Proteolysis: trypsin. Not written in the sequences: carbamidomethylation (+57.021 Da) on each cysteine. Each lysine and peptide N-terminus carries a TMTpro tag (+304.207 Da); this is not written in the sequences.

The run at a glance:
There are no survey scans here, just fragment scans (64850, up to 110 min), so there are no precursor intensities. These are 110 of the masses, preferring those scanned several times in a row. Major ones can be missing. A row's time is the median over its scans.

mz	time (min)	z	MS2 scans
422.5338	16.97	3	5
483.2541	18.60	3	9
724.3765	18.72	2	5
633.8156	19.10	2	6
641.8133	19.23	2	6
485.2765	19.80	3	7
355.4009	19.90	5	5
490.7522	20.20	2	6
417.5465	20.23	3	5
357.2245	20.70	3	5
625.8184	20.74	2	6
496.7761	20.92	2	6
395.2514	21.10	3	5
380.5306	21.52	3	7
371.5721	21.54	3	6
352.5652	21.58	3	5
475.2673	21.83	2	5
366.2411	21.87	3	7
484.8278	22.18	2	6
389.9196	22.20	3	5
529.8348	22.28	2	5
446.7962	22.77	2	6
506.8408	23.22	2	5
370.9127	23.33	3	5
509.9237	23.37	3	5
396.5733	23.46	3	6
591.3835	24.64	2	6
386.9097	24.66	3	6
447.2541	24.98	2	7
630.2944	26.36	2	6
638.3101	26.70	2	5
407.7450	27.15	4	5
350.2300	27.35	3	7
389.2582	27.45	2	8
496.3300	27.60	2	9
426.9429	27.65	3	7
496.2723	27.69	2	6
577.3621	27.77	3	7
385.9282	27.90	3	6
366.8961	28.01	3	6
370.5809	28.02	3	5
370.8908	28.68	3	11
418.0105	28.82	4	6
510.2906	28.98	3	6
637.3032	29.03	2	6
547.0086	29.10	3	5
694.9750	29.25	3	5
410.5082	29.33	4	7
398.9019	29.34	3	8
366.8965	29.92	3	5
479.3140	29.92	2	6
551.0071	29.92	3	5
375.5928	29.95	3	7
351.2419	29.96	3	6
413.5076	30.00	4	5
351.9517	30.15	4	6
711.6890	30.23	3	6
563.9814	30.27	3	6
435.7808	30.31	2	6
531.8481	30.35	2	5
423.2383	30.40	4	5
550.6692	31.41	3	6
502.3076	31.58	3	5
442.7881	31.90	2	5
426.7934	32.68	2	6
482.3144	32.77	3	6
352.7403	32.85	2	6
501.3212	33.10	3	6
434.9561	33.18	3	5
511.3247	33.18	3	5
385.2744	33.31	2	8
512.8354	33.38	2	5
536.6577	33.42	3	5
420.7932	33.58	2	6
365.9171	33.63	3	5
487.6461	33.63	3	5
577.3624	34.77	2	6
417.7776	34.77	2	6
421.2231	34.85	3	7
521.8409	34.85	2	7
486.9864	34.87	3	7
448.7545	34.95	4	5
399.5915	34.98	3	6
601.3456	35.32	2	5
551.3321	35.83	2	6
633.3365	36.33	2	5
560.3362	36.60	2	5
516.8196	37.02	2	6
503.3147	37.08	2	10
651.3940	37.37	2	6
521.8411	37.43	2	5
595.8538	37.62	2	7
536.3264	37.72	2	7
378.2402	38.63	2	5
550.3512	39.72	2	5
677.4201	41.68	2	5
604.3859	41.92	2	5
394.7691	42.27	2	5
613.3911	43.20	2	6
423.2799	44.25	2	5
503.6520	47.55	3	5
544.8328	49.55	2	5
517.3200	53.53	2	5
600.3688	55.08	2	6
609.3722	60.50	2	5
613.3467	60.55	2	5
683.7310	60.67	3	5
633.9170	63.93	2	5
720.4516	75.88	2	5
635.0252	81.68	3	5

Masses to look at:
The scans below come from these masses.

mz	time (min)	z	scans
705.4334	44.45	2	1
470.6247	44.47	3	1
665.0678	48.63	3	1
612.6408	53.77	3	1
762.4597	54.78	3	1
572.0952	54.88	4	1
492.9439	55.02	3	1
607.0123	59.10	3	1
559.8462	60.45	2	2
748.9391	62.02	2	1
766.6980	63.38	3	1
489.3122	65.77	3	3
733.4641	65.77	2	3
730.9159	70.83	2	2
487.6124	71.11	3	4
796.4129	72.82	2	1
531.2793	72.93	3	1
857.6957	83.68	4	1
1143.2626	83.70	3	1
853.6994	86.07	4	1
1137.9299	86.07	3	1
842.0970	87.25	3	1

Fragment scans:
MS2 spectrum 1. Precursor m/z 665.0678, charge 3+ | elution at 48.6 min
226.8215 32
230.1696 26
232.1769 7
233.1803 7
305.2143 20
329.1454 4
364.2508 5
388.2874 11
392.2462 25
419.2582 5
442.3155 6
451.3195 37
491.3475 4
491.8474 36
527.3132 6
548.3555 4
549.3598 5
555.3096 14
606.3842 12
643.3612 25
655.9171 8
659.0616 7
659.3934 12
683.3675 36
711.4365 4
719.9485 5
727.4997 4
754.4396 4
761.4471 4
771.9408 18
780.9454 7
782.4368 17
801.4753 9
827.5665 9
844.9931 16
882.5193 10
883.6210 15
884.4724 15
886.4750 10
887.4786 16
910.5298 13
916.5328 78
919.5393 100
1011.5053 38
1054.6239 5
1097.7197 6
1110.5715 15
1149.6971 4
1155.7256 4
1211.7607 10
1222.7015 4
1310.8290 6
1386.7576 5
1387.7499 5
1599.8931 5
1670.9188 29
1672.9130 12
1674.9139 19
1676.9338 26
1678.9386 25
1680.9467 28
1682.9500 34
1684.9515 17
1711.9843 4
Best hit: SYQVNDVKK - 99%
Matched peaks:
mz,ion
451.3195,y1
883.6210,y2
442.3155,y2++
491.8474,y3++
1097.7197,y4
549.3598,y4++
1211.7607,y5
606.3842,y5++
1310.8290,y6
655.9171,y6++
719.9485,y7++
801.4753,y8++
392.2462,b1
555.3096,b2
683.3675,b3
782.4368,b4
1011.5053,b6
1110.5715,b7
771.9408,b8++
711.4365,y7-NH3++
364.2508,a1
527.3132,a2
754.4396,a4
659.0616,p-H2O+++
659.3934,p-NH3+++
329.1454,internal VND
761.4471,internal NDVK
305.2143,intact tag

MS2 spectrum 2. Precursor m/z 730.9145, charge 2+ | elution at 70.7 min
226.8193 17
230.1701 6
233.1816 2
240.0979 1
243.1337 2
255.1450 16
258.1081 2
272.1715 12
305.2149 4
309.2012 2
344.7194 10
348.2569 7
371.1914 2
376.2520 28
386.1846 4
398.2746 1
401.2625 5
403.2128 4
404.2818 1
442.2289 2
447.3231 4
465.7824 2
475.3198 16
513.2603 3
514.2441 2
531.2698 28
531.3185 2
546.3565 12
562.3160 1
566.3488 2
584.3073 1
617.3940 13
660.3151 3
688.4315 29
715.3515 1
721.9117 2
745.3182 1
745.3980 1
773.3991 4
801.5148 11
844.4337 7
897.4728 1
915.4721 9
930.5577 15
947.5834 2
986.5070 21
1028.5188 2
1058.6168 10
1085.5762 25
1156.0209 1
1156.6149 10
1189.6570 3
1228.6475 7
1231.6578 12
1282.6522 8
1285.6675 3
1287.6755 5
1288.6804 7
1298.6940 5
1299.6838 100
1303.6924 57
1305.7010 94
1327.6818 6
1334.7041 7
Best hit: AVAAALEQMPR - 99%
Matched peaks:
mz,ion
272.1715,y2
403.2128,y3
531.2698,y4
660.3151,y5
773.3991,y6
844.4337,y7
915.4721,y8
986.5070,y9
1085.5762,y10
376.2520,b1
475.3198,b2
546.3565,b3
617.3940,b4
688.4315,b5
801.5148,b6
930.5577,b7
1058.6168,b8
1189.6570,b9
255.1450,y2-NH3
386.1846,y3-NH3
513.2603,y4-H2O
514.2441,y4-NH3
348.2569,a1
447.3231,a2
721.9117,p-H2O++
240.0979,internal EQ-H2O
243.1337,internal LE
258.1081,internal EQ
371.1914,internal LEQ
442.2289,internal ALEQ
305.2149,intact tag

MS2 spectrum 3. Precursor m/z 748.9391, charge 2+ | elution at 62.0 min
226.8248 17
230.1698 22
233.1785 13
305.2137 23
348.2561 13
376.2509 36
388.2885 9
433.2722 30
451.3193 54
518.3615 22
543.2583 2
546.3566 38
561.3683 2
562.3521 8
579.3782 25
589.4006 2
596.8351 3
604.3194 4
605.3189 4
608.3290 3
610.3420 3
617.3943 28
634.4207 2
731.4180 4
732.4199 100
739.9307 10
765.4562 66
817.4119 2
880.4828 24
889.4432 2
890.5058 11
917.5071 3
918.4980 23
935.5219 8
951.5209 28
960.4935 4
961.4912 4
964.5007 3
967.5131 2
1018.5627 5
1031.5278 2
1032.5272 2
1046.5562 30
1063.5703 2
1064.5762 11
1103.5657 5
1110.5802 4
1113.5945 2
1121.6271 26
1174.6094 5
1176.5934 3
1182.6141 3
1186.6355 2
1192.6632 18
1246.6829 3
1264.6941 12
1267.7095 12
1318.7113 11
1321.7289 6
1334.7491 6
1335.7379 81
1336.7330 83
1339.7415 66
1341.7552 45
Best hit: AGIADWQK - 99%
Matched peaks:
mz,ion
451.3193,y1
579.3782,y2
765.4562,y3
880.4828,y4
951.5209,y5
1121.6271,y7
376.2509,b1
433.2722,b2
546.3566,b3
617.3943,b4
732.4199,b5
918.4980,b6
1046.5562,b7
561.3683,y2-H2O
562.3521,y2-NH3
348.2561,a1
518.3615,a3
589.4006,a4
890.5058,a6
1018.5627,a7
739.9307,p-H2O++
305.2137,intact tag

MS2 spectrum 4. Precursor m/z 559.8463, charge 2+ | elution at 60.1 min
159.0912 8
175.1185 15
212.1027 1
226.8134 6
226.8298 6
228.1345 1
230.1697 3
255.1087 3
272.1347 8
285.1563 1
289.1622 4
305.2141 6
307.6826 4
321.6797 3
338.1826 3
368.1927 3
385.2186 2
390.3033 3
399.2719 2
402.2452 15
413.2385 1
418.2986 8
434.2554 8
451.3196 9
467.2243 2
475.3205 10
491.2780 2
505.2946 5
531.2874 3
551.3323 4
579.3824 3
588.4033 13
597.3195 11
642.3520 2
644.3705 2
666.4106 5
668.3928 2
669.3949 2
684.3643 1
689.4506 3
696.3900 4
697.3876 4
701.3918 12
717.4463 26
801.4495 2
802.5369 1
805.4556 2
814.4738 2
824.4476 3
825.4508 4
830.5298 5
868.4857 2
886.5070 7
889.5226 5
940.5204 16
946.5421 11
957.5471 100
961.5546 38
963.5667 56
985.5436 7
Best hit: LGIEINR - 99%
Matched peaks:
mz,ion
175.1185,y1
289.1622,y2
402.2452,y3
531.2874,y4
644.3705,y5
701.3918,y6
418.2986,b1
475.3205,b2
588.4033,b3
717.4463,b4
830.5298,b5
272.1347,y2-NH3
385.2186,y3-NH3
684.3643,y6-NH3
390.3033,a1
689.4506,a4
802.5369,a5
551.3323,p-NH3++
413.2385,internal GIEI
305.2141,intact tag

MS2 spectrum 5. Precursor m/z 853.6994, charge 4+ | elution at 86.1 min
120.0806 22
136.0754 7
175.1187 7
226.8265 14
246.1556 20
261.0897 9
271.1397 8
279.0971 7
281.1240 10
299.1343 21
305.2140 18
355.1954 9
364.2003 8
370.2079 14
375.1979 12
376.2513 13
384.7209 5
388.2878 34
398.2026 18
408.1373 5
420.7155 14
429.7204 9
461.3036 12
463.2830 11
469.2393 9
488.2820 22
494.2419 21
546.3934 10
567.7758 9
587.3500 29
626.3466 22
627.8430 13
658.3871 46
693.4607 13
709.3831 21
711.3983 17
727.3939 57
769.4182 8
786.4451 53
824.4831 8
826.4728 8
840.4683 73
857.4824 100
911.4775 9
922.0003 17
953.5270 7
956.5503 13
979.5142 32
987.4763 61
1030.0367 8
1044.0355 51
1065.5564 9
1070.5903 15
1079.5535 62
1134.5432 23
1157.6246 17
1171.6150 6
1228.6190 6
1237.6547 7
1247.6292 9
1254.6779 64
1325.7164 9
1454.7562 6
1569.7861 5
Best hit: ASYTMEFLKYDEAPSNVAQAVIEAR - 99%
Matched peaks:
mz,ion
175.1187,y1
246.1556,y2
375.1979,y3
488.2820,y4
587.3500,y5
658.3871,y6
786.4451,y7
857.4824,y8
956.5503,y9
1070.5903,y10
1157.6246,y11
1254.6779,y12
627.8430,y12++
1325.7164,y13
1454.7562,y14
1569.7861,y15
376.2513,b1
463.2830,b2
626.3466,b3
727.3939,b4
987.4763,b6
1134.5432,b7
1247.6292,b8
840.4683,b9++
922.0003,b10++
979.5142,b11++
1044.0355,b12++
1079.5535,b13++
1228.6190,b16++
769.4182,y7-NH3
384.7209,y7-H2O++
1237.6547,y12-NH3
709.3831,b4-H2O
261.0897,internal ME
271.1397,internal AQA
279.0971,internal YD
281.1240,internal PSN-H2O
299.1343,internal PSN
370.2079,internal VAQA
398.2026,internal PSNV
408.1373,internal YDE
469.2393,internal PSNVA
546.3934,internal LK
693.4607,internal FLK
711.3983,internal KYD
824.4831,internal LKYD
120.0806,F immonium
136.0754,Y immonium
305.2140,intact tag

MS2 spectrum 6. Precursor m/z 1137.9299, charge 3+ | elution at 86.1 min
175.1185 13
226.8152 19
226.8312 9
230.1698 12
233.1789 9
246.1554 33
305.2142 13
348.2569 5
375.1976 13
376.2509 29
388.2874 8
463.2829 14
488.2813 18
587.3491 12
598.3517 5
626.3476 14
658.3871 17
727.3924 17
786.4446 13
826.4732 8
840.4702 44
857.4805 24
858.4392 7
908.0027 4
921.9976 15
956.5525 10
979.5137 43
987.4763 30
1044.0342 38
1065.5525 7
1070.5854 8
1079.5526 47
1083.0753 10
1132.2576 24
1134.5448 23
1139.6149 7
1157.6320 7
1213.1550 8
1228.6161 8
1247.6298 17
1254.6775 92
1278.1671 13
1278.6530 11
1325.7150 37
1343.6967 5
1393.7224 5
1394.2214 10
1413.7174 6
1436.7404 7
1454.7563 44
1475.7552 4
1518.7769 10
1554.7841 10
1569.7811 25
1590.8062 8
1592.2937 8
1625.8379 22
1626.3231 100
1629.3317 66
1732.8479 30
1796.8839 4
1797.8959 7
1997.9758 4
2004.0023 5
The same neutral mass as scan 5, in a different charge state and at about the same time. The peaks in common include scan 5's y8, y9, y10, y11, y12, y13, y14 and y15.
Best hit: ASYTMEFLKYDEAPSNVAQAVIEAR - 99%
Matched peaks:
mz,ion
175.1185,y1
246.1554,y2
375.1976,y3
488.2813,y4
587.3491,y5
658.3871,y6
786.4446,y7
857.4805,y8
956.5525,y9
1070.5854,y10
1157.6320,y11
1254.6775,y12
1325.7150,y13
1454.7563,y14
1569.7811,y15
1732.8479,y16
1083.0753,y17++
1139.6149,y18++
1213.1550,y19++
1393.7224,y22++
1518.7769,y24++
376.2509,b1
463.2829,b2
626.3476,b3
727.3924,b4
858.4392,b5
987.4763,b6
1134.5448,b7
1247.6298,b8
840.4702,b9++
921.9976,b10++
979.5137,b11++
1044.0342,b12++
1079.5526,b13++
1228.6161,b16++
1436.7404,y14-H2O
348.2569,a1
598.3517,a3
1132.2576,p-NH3+++
305.2142,intact tag
1394.2214,y22++ isotope

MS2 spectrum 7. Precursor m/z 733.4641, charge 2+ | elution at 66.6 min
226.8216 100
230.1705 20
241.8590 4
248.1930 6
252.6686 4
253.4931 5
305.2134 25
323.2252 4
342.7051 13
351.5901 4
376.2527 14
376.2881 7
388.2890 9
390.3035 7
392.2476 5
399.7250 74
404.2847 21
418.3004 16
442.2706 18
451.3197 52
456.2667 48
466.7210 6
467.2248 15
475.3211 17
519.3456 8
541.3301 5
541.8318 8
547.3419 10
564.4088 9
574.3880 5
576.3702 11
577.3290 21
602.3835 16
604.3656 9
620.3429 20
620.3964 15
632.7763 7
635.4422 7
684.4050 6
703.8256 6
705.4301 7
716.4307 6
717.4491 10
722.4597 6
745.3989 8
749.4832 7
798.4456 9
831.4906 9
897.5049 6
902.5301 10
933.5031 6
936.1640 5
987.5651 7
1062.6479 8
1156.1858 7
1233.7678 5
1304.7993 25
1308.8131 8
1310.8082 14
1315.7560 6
Best hit: VAEINALK - 99%
Matched peaks:
mz,ion
451.3197,y1
564.4088,y2
635.4422,y3
749.4832,y4
1062.6479,y7
404.2847,b1
475.3211,b2
604.3656,b3
717.4491,b4
831.4906,b5
902.5301,b6
376.2881,a1
576.3702,a3
305.2134,intact tag

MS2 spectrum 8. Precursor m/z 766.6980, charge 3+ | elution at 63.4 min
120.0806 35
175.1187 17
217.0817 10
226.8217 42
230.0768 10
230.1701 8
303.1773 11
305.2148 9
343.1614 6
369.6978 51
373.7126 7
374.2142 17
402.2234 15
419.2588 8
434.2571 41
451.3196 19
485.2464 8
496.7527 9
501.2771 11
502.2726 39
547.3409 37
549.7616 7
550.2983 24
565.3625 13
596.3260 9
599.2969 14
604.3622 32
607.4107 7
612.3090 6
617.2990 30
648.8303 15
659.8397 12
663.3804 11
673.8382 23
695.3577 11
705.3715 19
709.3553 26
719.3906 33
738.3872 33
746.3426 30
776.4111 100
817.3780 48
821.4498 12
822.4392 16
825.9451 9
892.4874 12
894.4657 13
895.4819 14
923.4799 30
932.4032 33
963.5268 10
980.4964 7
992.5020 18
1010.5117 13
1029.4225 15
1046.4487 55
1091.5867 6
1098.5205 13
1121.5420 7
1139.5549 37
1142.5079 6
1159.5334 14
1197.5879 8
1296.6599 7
Best hit: EIGN[Deamidated]GFSELNDAEDQAQR - 99%
Matched peaks:
mz,ion
175.1187,y1
303.1773,y2
374.2142,y3
502.2726,y4
617.2990,y5
746.3426,y6
817.3780,y7
932.4032,y8
1046.4487,y9
1159.5334,y10
434.2571,b1
547.3409,b2
604.3622,b3
719.3906,b4
776.4111,b5
923.4799,b6
1010.5117,b7
1139.5549,b8
485.2464,y4-NH3
1029.4225,y9-NH3
1142.5079,y10-NH3
992.5020,b7-H2O
1121.5420,b8-H2O
895.4819,a6
217.0817,internal SE
230.0768,internal ND
343.1614,internal LND
120.0806,F immonium
305.2148,intact tag

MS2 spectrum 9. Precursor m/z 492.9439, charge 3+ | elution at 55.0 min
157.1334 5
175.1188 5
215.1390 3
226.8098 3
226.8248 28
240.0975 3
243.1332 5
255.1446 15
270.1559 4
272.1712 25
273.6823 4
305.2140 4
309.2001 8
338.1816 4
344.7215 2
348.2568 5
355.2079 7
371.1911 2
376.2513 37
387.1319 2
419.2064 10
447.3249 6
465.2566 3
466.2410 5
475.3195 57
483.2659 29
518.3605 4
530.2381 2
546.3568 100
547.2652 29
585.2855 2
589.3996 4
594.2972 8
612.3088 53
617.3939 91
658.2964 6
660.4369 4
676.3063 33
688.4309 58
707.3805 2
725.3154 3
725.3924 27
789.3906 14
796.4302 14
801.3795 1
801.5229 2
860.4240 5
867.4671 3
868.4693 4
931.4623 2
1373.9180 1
Against scan 2, this peptide measures about 16.00 Da heavier. Recurring here: scan 2's b1, b2, b3, b4, b5 and y2. Moved by the same mass: that scan's y3 to 419.2064, y4 to 547.2652, y5 to 676.3063, y6 to 789.3906, y7 to 860.4240.
Best hit: AVAAALEQM[Oxidation]PR - 99%
Matched peaks:
mz,ion
175.1188,y1
272.1712,y2
419.2064,y3
547.2652,y4
676.3063,y5
789.3906,y6
860.4240,y7
931.4623,y8
466.2410,y8++
376.2513,b1
475.3195,b2
546.3568,b3
617.3939,b4
688.4309,b5
255.1446,y2-NH3
355.2079,y3-CH4SO
483.2659,y4-CH4SO
530.2381,y4-NH3
612.3088,y5-CH4SO
658.2964,y5-H2O
725.3924,y6-CH4SO
796.4302,y7-CH4SO
867.4671,y8-CH4SO
348.2568,a1
447.3249,a2
518.3605,a3
589.3996,a4
660.4369,a5
215.1390,internal LE-CO
243.1332,internal LE
371.1911,internal LEQ
305.2140,intact tag

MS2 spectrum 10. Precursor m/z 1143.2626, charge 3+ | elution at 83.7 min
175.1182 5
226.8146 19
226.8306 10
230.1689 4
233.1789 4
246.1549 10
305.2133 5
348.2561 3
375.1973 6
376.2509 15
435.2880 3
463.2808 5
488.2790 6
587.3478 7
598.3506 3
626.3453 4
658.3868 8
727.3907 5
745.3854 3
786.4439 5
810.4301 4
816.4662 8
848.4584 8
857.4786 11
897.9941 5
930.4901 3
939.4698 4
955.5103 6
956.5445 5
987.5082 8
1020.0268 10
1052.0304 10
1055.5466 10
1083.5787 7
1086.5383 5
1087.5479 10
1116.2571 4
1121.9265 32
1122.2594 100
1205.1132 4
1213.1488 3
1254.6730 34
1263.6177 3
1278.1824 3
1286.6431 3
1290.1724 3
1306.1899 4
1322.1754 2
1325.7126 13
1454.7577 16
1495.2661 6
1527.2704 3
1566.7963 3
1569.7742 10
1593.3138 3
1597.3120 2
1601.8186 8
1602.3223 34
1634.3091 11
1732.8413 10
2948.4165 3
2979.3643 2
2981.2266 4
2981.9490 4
Against scan 5, the neutral mass is about 16.00 Da heavier. The peaks in common include that scan's y6, y7, y8, y9, y12, y13, y14 and y15. Moved by the same mass, divided by the ion's charge: that scan's b8 to 1263.6177, b9++ to 848.4584, b11++ to 987.5082, b12++ to 1052.0304, b13++ to 1087.5479.
Best hit: ASYTM[Oxidation]EFLKYDEAPSNVAQAVIEAR - 99%
Matched peaks:
mz,ion
175.1182,y1
246.1549,y2
375.1973,y3
488.2790,y4
587.3478,y5
658.3868,y6
786.4439,y7
857.4786,y8
956.5445,y9
1254.6730,y12
1325.7126,y13
1454.7577,y14
1569.7742,y15
1732.8413,y16
1213.1488,y19++
376.2509,b1
463.2808,b2
626.3453,b3
727.3907,b4
1263.6177,b8
848.4584,b9++
987.5082,b11++
1052.0304,b12++
1087.5479,b13++
810.4301,b5-CH4SO
939.4698,b6-CH4SO
1086.5383,b7-CH4SO
348.2561,a1
435.2880,a2
598.3506,a3
1121.9265,p-CH4SO+++
305.2133,intact tag
1122.2594,p-CH4SO+++ isotope

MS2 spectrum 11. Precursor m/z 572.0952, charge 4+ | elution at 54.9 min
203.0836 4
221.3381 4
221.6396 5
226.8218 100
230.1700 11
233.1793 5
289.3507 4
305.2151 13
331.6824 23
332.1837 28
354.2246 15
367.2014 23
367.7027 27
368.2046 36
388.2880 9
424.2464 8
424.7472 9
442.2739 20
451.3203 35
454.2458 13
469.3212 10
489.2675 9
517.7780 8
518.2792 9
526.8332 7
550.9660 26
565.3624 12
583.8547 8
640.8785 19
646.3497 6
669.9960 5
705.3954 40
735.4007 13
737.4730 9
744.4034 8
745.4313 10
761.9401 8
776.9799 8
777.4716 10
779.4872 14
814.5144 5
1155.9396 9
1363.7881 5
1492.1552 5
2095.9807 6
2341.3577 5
Best hit: TVKDNNEIALQK - 99%
Matched peaks:
mz,ion
451.3203,y1
469.3212,b3++
526.8332,b4++
583.8547,b5++
640.8785,b6++
705.3954,b7++
761.9401,b8++
305.2151,intact tag

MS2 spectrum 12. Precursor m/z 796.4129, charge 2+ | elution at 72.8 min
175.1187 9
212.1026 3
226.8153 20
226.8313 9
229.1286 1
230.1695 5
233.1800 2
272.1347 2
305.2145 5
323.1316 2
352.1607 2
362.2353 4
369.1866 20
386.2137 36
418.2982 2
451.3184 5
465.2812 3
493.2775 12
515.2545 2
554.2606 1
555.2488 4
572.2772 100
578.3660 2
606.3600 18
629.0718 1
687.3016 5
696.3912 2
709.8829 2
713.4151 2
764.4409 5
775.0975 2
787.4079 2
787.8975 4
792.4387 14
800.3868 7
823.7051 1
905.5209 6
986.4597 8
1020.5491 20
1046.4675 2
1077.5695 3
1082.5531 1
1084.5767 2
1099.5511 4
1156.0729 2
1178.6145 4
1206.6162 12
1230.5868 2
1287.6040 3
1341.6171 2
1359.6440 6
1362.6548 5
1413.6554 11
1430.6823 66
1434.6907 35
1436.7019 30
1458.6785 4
Best hit: GMLWIDGEPNR - 99%
Matched peaks:
mz,ion
175.1187,y1
386.2137,y3
515.2545,y4
572.2772,y5
687.3016,y6
800.3868,y7
986.4597,y8
1099.5511,y9
1230.5868,y10
362.2353,b1
493.2775,b2
606.3600,b3
792.4387,b4
905.5209,b5
1020.5491,b6
1077.5695,b7
1206.6162,b8
272.1347,y2-NH3
369.1866,y3-NH3
555.2488,y5-NH3
465.2812,a2
578.3660,a3
764.4409,a4
1178.6145,a8
787.4079,p-H2O++
787.8975,p-NH3++
212.1026,internal PN
305.2145,intact tag

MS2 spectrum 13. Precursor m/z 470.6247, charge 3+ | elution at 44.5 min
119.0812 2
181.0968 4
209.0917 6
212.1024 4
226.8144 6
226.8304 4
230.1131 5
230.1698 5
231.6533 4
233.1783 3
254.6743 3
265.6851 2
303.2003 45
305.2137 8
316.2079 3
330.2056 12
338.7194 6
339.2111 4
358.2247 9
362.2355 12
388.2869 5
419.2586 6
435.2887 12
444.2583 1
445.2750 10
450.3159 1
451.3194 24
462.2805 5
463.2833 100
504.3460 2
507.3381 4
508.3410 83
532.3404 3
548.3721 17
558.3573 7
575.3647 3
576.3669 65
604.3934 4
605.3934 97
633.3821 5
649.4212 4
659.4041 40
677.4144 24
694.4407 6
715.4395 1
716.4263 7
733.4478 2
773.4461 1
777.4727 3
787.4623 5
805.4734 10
Best hit: GTLTQPGK - 99%
Matched peaks:
mz,ion
451.3194,y1
508.3410,y2
254.6743,y2++
605.3934,y3
303.2003,y3++
733.4478,y4
362.2355,b1
463.2833,b2
576.3669,b3
677.4144,b4
805.4734,b5
715.4395,y4-H2O
716.4263,y4-NH3
445.2750,b2-H2O
558.3573,b3-H2O
659.4041,b4-H2O
787.4623,b5-H2O
435.2887,a2
548.3721,a3
649.4212,a4
777.4727,a5
212.1024,internal TQ-H2O
230.1131,internal TQ
305.2137,intact tag

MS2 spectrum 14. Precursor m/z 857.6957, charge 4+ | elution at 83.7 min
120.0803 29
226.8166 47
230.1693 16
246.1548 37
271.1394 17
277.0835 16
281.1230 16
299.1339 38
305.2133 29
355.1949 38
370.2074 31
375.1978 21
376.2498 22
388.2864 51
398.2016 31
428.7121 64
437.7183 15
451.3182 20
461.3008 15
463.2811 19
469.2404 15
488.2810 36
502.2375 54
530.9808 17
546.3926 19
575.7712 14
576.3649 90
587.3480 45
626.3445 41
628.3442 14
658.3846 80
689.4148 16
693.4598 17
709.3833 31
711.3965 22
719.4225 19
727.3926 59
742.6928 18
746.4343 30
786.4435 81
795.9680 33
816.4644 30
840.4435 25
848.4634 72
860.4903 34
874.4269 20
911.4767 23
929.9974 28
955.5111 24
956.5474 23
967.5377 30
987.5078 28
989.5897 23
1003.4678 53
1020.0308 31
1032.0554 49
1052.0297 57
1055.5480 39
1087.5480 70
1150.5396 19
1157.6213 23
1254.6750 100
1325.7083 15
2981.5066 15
Same neutral mass as scan 10, at another charge and at about the same time. Recurring here: scan 10's y3, y4, y5, y6, y7, y9, y12 and y13.
Best hit: ASYTM[Oxidation]EFLKYDEAPSNVAQAVIEAR - 99%
Matched peaks:
mz,ion
246.1548,y2
375.1978,y3
488.2810,y4
587.3480,y5
658.3846,y6
786.4435,y7
956.5474,y9
1157.6213,y11
1254.6750,y12
1325.7083,y13
376.2498,b1
463.2811,b2
626.3445,b3
727.3926,b4
874.4269,b5
1003.4678,b6
1150.5396,b7
848.4634,b9++
929.9974,b10++
987.5078,b11++
1052.0297,b12++
1087.5480,b13++
709.3833,b4-H2O
271.1394,internal AQA
277.0835,internal M[Oxidation]E
281.1230,internal PSN-H2O
299.1339,internal PSN
370.2074,internal VAQA
398.2016,internal PSNV
469.2404,internal PSNVA
546.3926,internal LK
693.4598,internal FLK
711.3965,internal KYD
840.4435,internal KYDE
120.0803,F immonium
305.2133,intact tag

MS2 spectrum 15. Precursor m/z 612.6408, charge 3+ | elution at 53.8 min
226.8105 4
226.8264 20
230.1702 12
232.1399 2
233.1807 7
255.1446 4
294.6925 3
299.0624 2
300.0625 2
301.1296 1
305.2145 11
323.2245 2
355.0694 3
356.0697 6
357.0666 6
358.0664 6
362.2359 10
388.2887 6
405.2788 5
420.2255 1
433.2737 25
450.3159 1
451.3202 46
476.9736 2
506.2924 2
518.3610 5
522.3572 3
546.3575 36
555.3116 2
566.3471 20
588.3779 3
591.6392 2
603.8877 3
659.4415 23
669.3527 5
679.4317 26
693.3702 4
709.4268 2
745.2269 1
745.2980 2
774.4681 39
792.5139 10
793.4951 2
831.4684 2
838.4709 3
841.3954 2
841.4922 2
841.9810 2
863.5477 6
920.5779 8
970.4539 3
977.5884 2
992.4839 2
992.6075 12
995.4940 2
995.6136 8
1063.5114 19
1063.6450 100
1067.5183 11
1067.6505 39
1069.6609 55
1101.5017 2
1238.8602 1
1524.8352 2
Best hit: SYNWDMM[Oxidation]HK - 80%; else SYNWDM[Oxidation]MHK - 10%
Matched peaks for the leading candidate:
mz,ion
451.3202,y1
588.3779,y2
294.6925,y2++
555.3116,b2
669.3527,b3
970.4539,b5
1101.5017,b6
305.2145,intact tag

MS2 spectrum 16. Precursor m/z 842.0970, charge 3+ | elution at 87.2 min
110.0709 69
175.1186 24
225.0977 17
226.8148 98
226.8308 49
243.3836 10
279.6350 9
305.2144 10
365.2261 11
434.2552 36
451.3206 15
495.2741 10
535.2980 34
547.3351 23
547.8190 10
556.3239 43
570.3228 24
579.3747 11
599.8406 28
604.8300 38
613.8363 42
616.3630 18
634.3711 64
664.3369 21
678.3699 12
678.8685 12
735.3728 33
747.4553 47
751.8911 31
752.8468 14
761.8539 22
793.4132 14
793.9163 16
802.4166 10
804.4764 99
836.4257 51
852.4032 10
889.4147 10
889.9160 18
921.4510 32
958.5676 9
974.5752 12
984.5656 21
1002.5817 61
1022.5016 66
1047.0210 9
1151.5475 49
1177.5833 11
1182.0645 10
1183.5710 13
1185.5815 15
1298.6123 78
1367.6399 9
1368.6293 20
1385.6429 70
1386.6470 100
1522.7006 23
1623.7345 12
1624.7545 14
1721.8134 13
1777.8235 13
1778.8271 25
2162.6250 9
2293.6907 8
Best hit: ELSLGPTHSFETWAENFVR - 99%
Matched peaks:
mz,ion
175.1186,y1
535.2980,y4
664.3369,y5
735.3728,y6
921.4510,y7
1022.5016,y8
1151.5475,y9
1298.6123,y10
1385.6429,y11
1522.7006,y12
761.8539,y12++
1623.7345,y13
1777.8235,y15
889.4147,y15++
434.2552,b1
547.3351,b2
634.3711,b3
747.4553,b4
804.4764,b5
1002.5817,b7
570.3228,b8++
613.8363,b9++
751.8911,b11++
802.4166,b12++
1367.6399,y11-H2O
752.8468,y12-H2O++
616.3630,b3-H2O
984.5656,b7-H2O
604.8300,b9-H2O++
678.3699,b10-H2O++
793.4132,b12-H2O++
974.5752,a7
836.4257,p-NH3+++
225.0977,internal HS
110.0709,H immonium
305.2144,intact tag
678.8685,b10-H2O++ isotope
793.9163,b12-H2O++ isotope
889.9160,y15++ isotope
1386.6470,y11 isotope
1778.8271,y15 isotope

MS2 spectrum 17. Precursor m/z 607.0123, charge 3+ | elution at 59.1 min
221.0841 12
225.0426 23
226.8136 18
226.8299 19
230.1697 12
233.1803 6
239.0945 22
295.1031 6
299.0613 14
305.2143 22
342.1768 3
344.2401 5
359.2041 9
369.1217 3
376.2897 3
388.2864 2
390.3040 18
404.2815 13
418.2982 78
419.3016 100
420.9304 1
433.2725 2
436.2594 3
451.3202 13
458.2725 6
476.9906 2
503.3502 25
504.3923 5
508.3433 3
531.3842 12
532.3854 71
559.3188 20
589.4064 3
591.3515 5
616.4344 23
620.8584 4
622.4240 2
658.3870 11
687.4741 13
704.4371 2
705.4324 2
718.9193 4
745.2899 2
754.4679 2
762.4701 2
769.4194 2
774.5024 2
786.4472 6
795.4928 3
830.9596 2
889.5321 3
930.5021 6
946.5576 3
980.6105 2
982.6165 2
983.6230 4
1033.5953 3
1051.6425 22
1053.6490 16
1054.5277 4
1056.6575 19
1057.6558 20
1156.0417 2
Best hit: VVLASN[Deamidated]GSQVTVSPR - 99%
Matched peaks:
mz,ion
359.2041,y3
458.2725,y4
559.3188,y5
658.3870,y6
786.4472,y7
930.5021,y9
404.2815,b1
503.3502,b2
616.4344,b3
687.4741,b4
774.5024,b5
889.5321,b6
946.5576,b7
1033.5953,b8
342.1768,y3-NH3
769.4194,y7-NH3
376.2897,a1
305.2143,intact tag

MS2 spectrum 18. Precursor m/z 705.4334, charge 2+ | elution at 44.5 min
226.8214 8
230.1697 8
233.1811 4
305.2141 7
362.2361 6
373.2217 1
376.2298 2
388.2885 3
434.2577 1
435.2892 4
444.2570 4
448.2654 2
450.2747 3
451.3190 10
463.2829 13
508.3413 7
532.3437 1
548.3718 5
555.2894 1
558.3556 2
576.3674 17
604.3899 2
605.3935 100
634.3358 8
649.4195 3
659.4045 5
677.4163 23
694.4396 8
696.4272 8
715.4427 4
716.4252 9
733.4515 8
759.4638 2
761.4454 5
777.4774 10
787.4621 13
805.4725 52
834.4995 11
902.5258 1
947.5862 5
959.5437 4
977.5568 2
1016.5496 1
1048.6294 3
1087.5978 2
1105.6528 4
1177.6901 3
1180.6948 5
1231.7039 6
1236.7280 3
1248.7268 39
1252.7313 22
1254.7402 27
The same neutral mass as scan 13, at another charge and at about the same time. Shared peaks include that scan's b2, b3, b4, b5, y1, y2, y3 and y4.
Best hit: GTLTQPGK - 99%
Matched peaks:
mz,ion
451.3190,y1
508.3413,y2
605.3935,y3
733.4515,y4
834.4995,y5
947.5862,y6
1048.6294,y7
362.2361,b1
463.2829,b2
576.3674,b3
677.4163,b4
805.4725,b5
902.5258,b6
959.5437,b7
715.4427,y4-H2O
716.4252,y4-NH3
558.3556,b3-H2O
659.4045,b4-H2O
787.4621,b5-H2O
435.2892,a2
548.3718,a3
649.4195,a4
777.4774,a5
696.4272,p-H2O++
305.2141,intact tag

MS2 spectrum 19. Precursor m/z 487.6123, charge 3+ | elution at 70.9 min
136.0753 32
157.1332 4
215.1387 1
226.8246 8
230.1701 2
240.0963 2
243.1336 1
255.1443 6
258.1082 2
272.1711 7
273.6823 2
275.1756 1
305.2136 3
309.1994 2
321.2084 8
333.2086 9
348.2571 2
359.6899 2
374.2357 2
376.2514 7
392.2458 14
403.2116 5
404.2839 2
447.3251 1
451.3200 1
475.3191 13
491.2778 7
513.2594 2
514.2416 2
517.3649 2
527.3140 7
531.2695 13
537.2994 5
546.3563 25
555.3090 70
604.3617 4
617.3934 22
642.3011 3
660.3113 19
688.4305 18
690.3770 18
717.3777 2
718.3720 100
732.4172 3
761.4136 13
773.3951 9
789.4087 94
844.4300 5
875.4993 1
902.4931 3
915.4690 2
Same neutral mass as scan 2, at another charge and at about the same time. Recurring here: scan 2's b5, y2, y3, y4, y5, y6, y7 and y8.
Best hit: AVAAALEQMPR - 99%
Matched peaks:
mz,ion
272.1711,y2
403.2116,y3
531.2695,y4
660.3113,y5
773.3951,y6
844.4300,y7
915.4690,y8
376.2514,b1
475.3191,b2
546.3563,b3
617.3934,b4
688.4305,b5
255.1443,y2-NH3
513.2594,y4-H2O
514.2416,y4-NH3
642.3011,y5-H2O
348.2571,a1
447.3251,a2
305.2136,intact tag

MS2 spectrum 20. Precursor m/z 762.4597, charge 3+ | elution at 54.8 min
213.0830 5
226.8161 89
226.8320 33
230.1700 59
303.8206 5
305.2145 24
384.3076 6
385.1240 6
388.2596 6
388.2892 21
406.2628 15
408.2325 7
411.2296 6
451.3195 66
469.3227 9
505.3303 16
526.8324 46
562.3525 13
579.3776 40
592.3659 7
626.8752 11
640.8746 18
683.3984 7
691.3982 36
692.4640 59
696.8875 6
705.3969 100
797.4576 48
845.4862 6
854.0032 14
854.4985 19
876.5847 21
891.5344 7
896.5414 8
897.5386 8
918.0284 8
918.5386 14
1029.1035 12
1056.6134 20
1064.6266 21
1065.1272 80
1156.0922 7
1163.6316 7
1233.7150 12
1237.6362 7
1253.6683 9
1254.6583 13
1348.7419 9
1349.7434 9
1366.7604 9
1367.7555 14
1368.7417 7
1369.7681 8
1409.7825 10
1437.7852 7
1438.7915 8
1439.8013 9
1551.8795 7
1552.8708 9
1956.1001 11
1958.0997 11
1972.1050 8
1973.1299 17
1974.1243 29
Same neutral mass as scan 11, in a different charge state and at about the same time. Recurring here: scan 11's b3++, b4++, b6++, b7++ and y1.
Best hit: TVKDNNEIALQK - 99%
Matched peaks:
mz,ion
451.3195,y1
579.3776,y2
692.4640,y3
876.5847,y5
1233.7150,y8
1348.7419,y9
406.2628,b1
505.3303,b2
469.3227,b3++
526.8324,b4++
640.8746,b6++
1409.7825,b7
705.3969,b7++
797.4576,b9++
854.0032,b10++
918.0284,b11++
562.3525,y2-NH3
696.8875,b7-NH3++
845.4862,b10-NH3++
305.2145,intact tag
854.4985,b10++ isotope
1349.7434,y9 isotope

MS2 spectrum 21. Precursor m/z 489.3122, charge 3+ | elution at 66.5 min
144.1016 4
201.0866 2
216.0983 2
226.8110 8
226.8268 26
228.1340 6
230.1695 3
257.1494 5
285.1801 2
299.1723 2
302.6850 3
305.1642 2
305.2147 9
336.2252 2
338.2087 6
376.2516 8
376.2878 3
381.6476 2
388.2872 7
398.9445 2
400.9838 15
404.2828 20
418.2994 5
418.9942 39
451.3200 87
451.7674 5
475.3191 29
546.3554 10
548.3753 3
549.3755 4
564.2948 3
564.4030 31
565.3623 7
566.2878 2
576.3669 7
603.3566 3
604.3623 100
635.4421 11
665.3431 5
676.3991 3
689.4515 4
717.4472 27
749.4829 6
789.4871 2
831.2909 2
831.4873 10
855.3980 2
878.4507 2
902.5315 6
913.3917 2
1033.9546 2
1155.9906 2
The same neutral mass as scan 7, at another charge and at about the same time. Recurring here: that scan's b3, b4, b5, b6, y1, y2, y3 and y4.
Best hit: VAEINALK - 99%
Matched peaks:
mz,ion
451.3200,y1
564.4030,y2
635.4421,y3
749.4829,y4
404.2828,b1
475.3191,b2
604.3623,b3
717.4472,b4
831.4873,b5
902.5315,b6
376.2878,a1
576.3669,a3
689.4515,a4
201.0866,internal AE
228.1340,internal IN
299.1723,internal INA
305.2147,intact tag

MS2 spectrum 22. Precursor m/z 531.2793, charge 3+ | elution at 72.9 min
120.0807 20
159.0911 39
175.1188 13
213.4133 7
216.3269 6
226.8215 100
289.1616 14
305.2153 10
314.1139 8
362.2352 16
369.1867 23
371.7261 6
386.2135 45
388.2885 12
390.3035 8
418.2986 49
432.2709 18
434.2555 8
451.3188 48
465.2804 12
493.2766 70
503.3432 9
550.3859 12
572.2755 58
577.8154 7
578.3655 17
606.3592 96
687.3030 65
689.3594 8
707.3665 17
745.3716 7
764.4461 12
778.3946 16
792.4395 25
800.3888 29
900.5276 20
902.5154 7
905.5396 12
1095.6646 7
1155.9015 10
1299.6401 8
The same neutral mass as scan 12, in a different charge state and at about the same time. Shared peaks include that scan's b2, b3, b4, y1, y3, y5, y6 and y7.
Best hit: GMLWIDGEPNR - 99%
Matched peaks:
mz,ion
175.1188,y1
289.1616,y2
386.2135,y3
572.2755,y5
687.3030,y6
800.3888,y7
362.2352,b1
493.2766,b2
606.3592,b3
792.4395,b4
369.1867,y3-NH3
465.2804,a2
578.3655,a3
764.4461,a4
159.0911,W immonium
305.2153,intact tag

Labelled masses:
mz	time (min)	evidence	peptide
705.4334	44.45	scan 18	GTLTQPGK
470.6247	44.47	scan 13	GTLTQPGK
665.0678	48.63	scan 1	SYQVNDVKK
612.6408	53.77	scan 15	SYNWDMM[Oxidation]HK (site uncertain)
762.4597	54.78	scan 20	TVKDNNEIALQK
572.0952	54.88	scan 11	TVKDNNEIALQK
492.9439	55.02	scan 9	AVAAALEQM[Oxidation]PR
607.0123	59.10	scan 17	VVLASN[Deamidated]GSQVTVSPR
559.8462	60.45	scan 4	LGIEINR
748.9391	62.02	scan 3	AGIADWQK
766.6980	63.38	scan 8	EIGN[Deamidated]GFSELNDAEDQAQR
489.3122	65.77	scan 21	VAEINALK
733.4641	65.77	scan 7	VAEINALK
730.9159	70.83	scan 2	AVAAALEQMPR
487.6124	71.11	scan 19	AVAAALEQMPR
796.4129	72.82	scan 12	GMLWIDGEPNR
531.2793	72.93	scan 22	GMLWIDGEPNR
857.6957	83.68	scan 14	ASYTM[Oxidation]EFLKYDEAPSNVAQAVIEAR
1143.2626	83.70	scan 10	ASYTM[Oxidation]EFLKYDEAPSNVAQAVIEAR
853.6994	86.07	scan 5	ASYTMEFLKYDEAPSNVAQAVIEAR
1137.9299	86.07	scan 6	ASYTMEFLKYDEAPSNVAQAVIEAR
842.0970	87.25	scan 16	ELSLGPTHSFETWAENFVR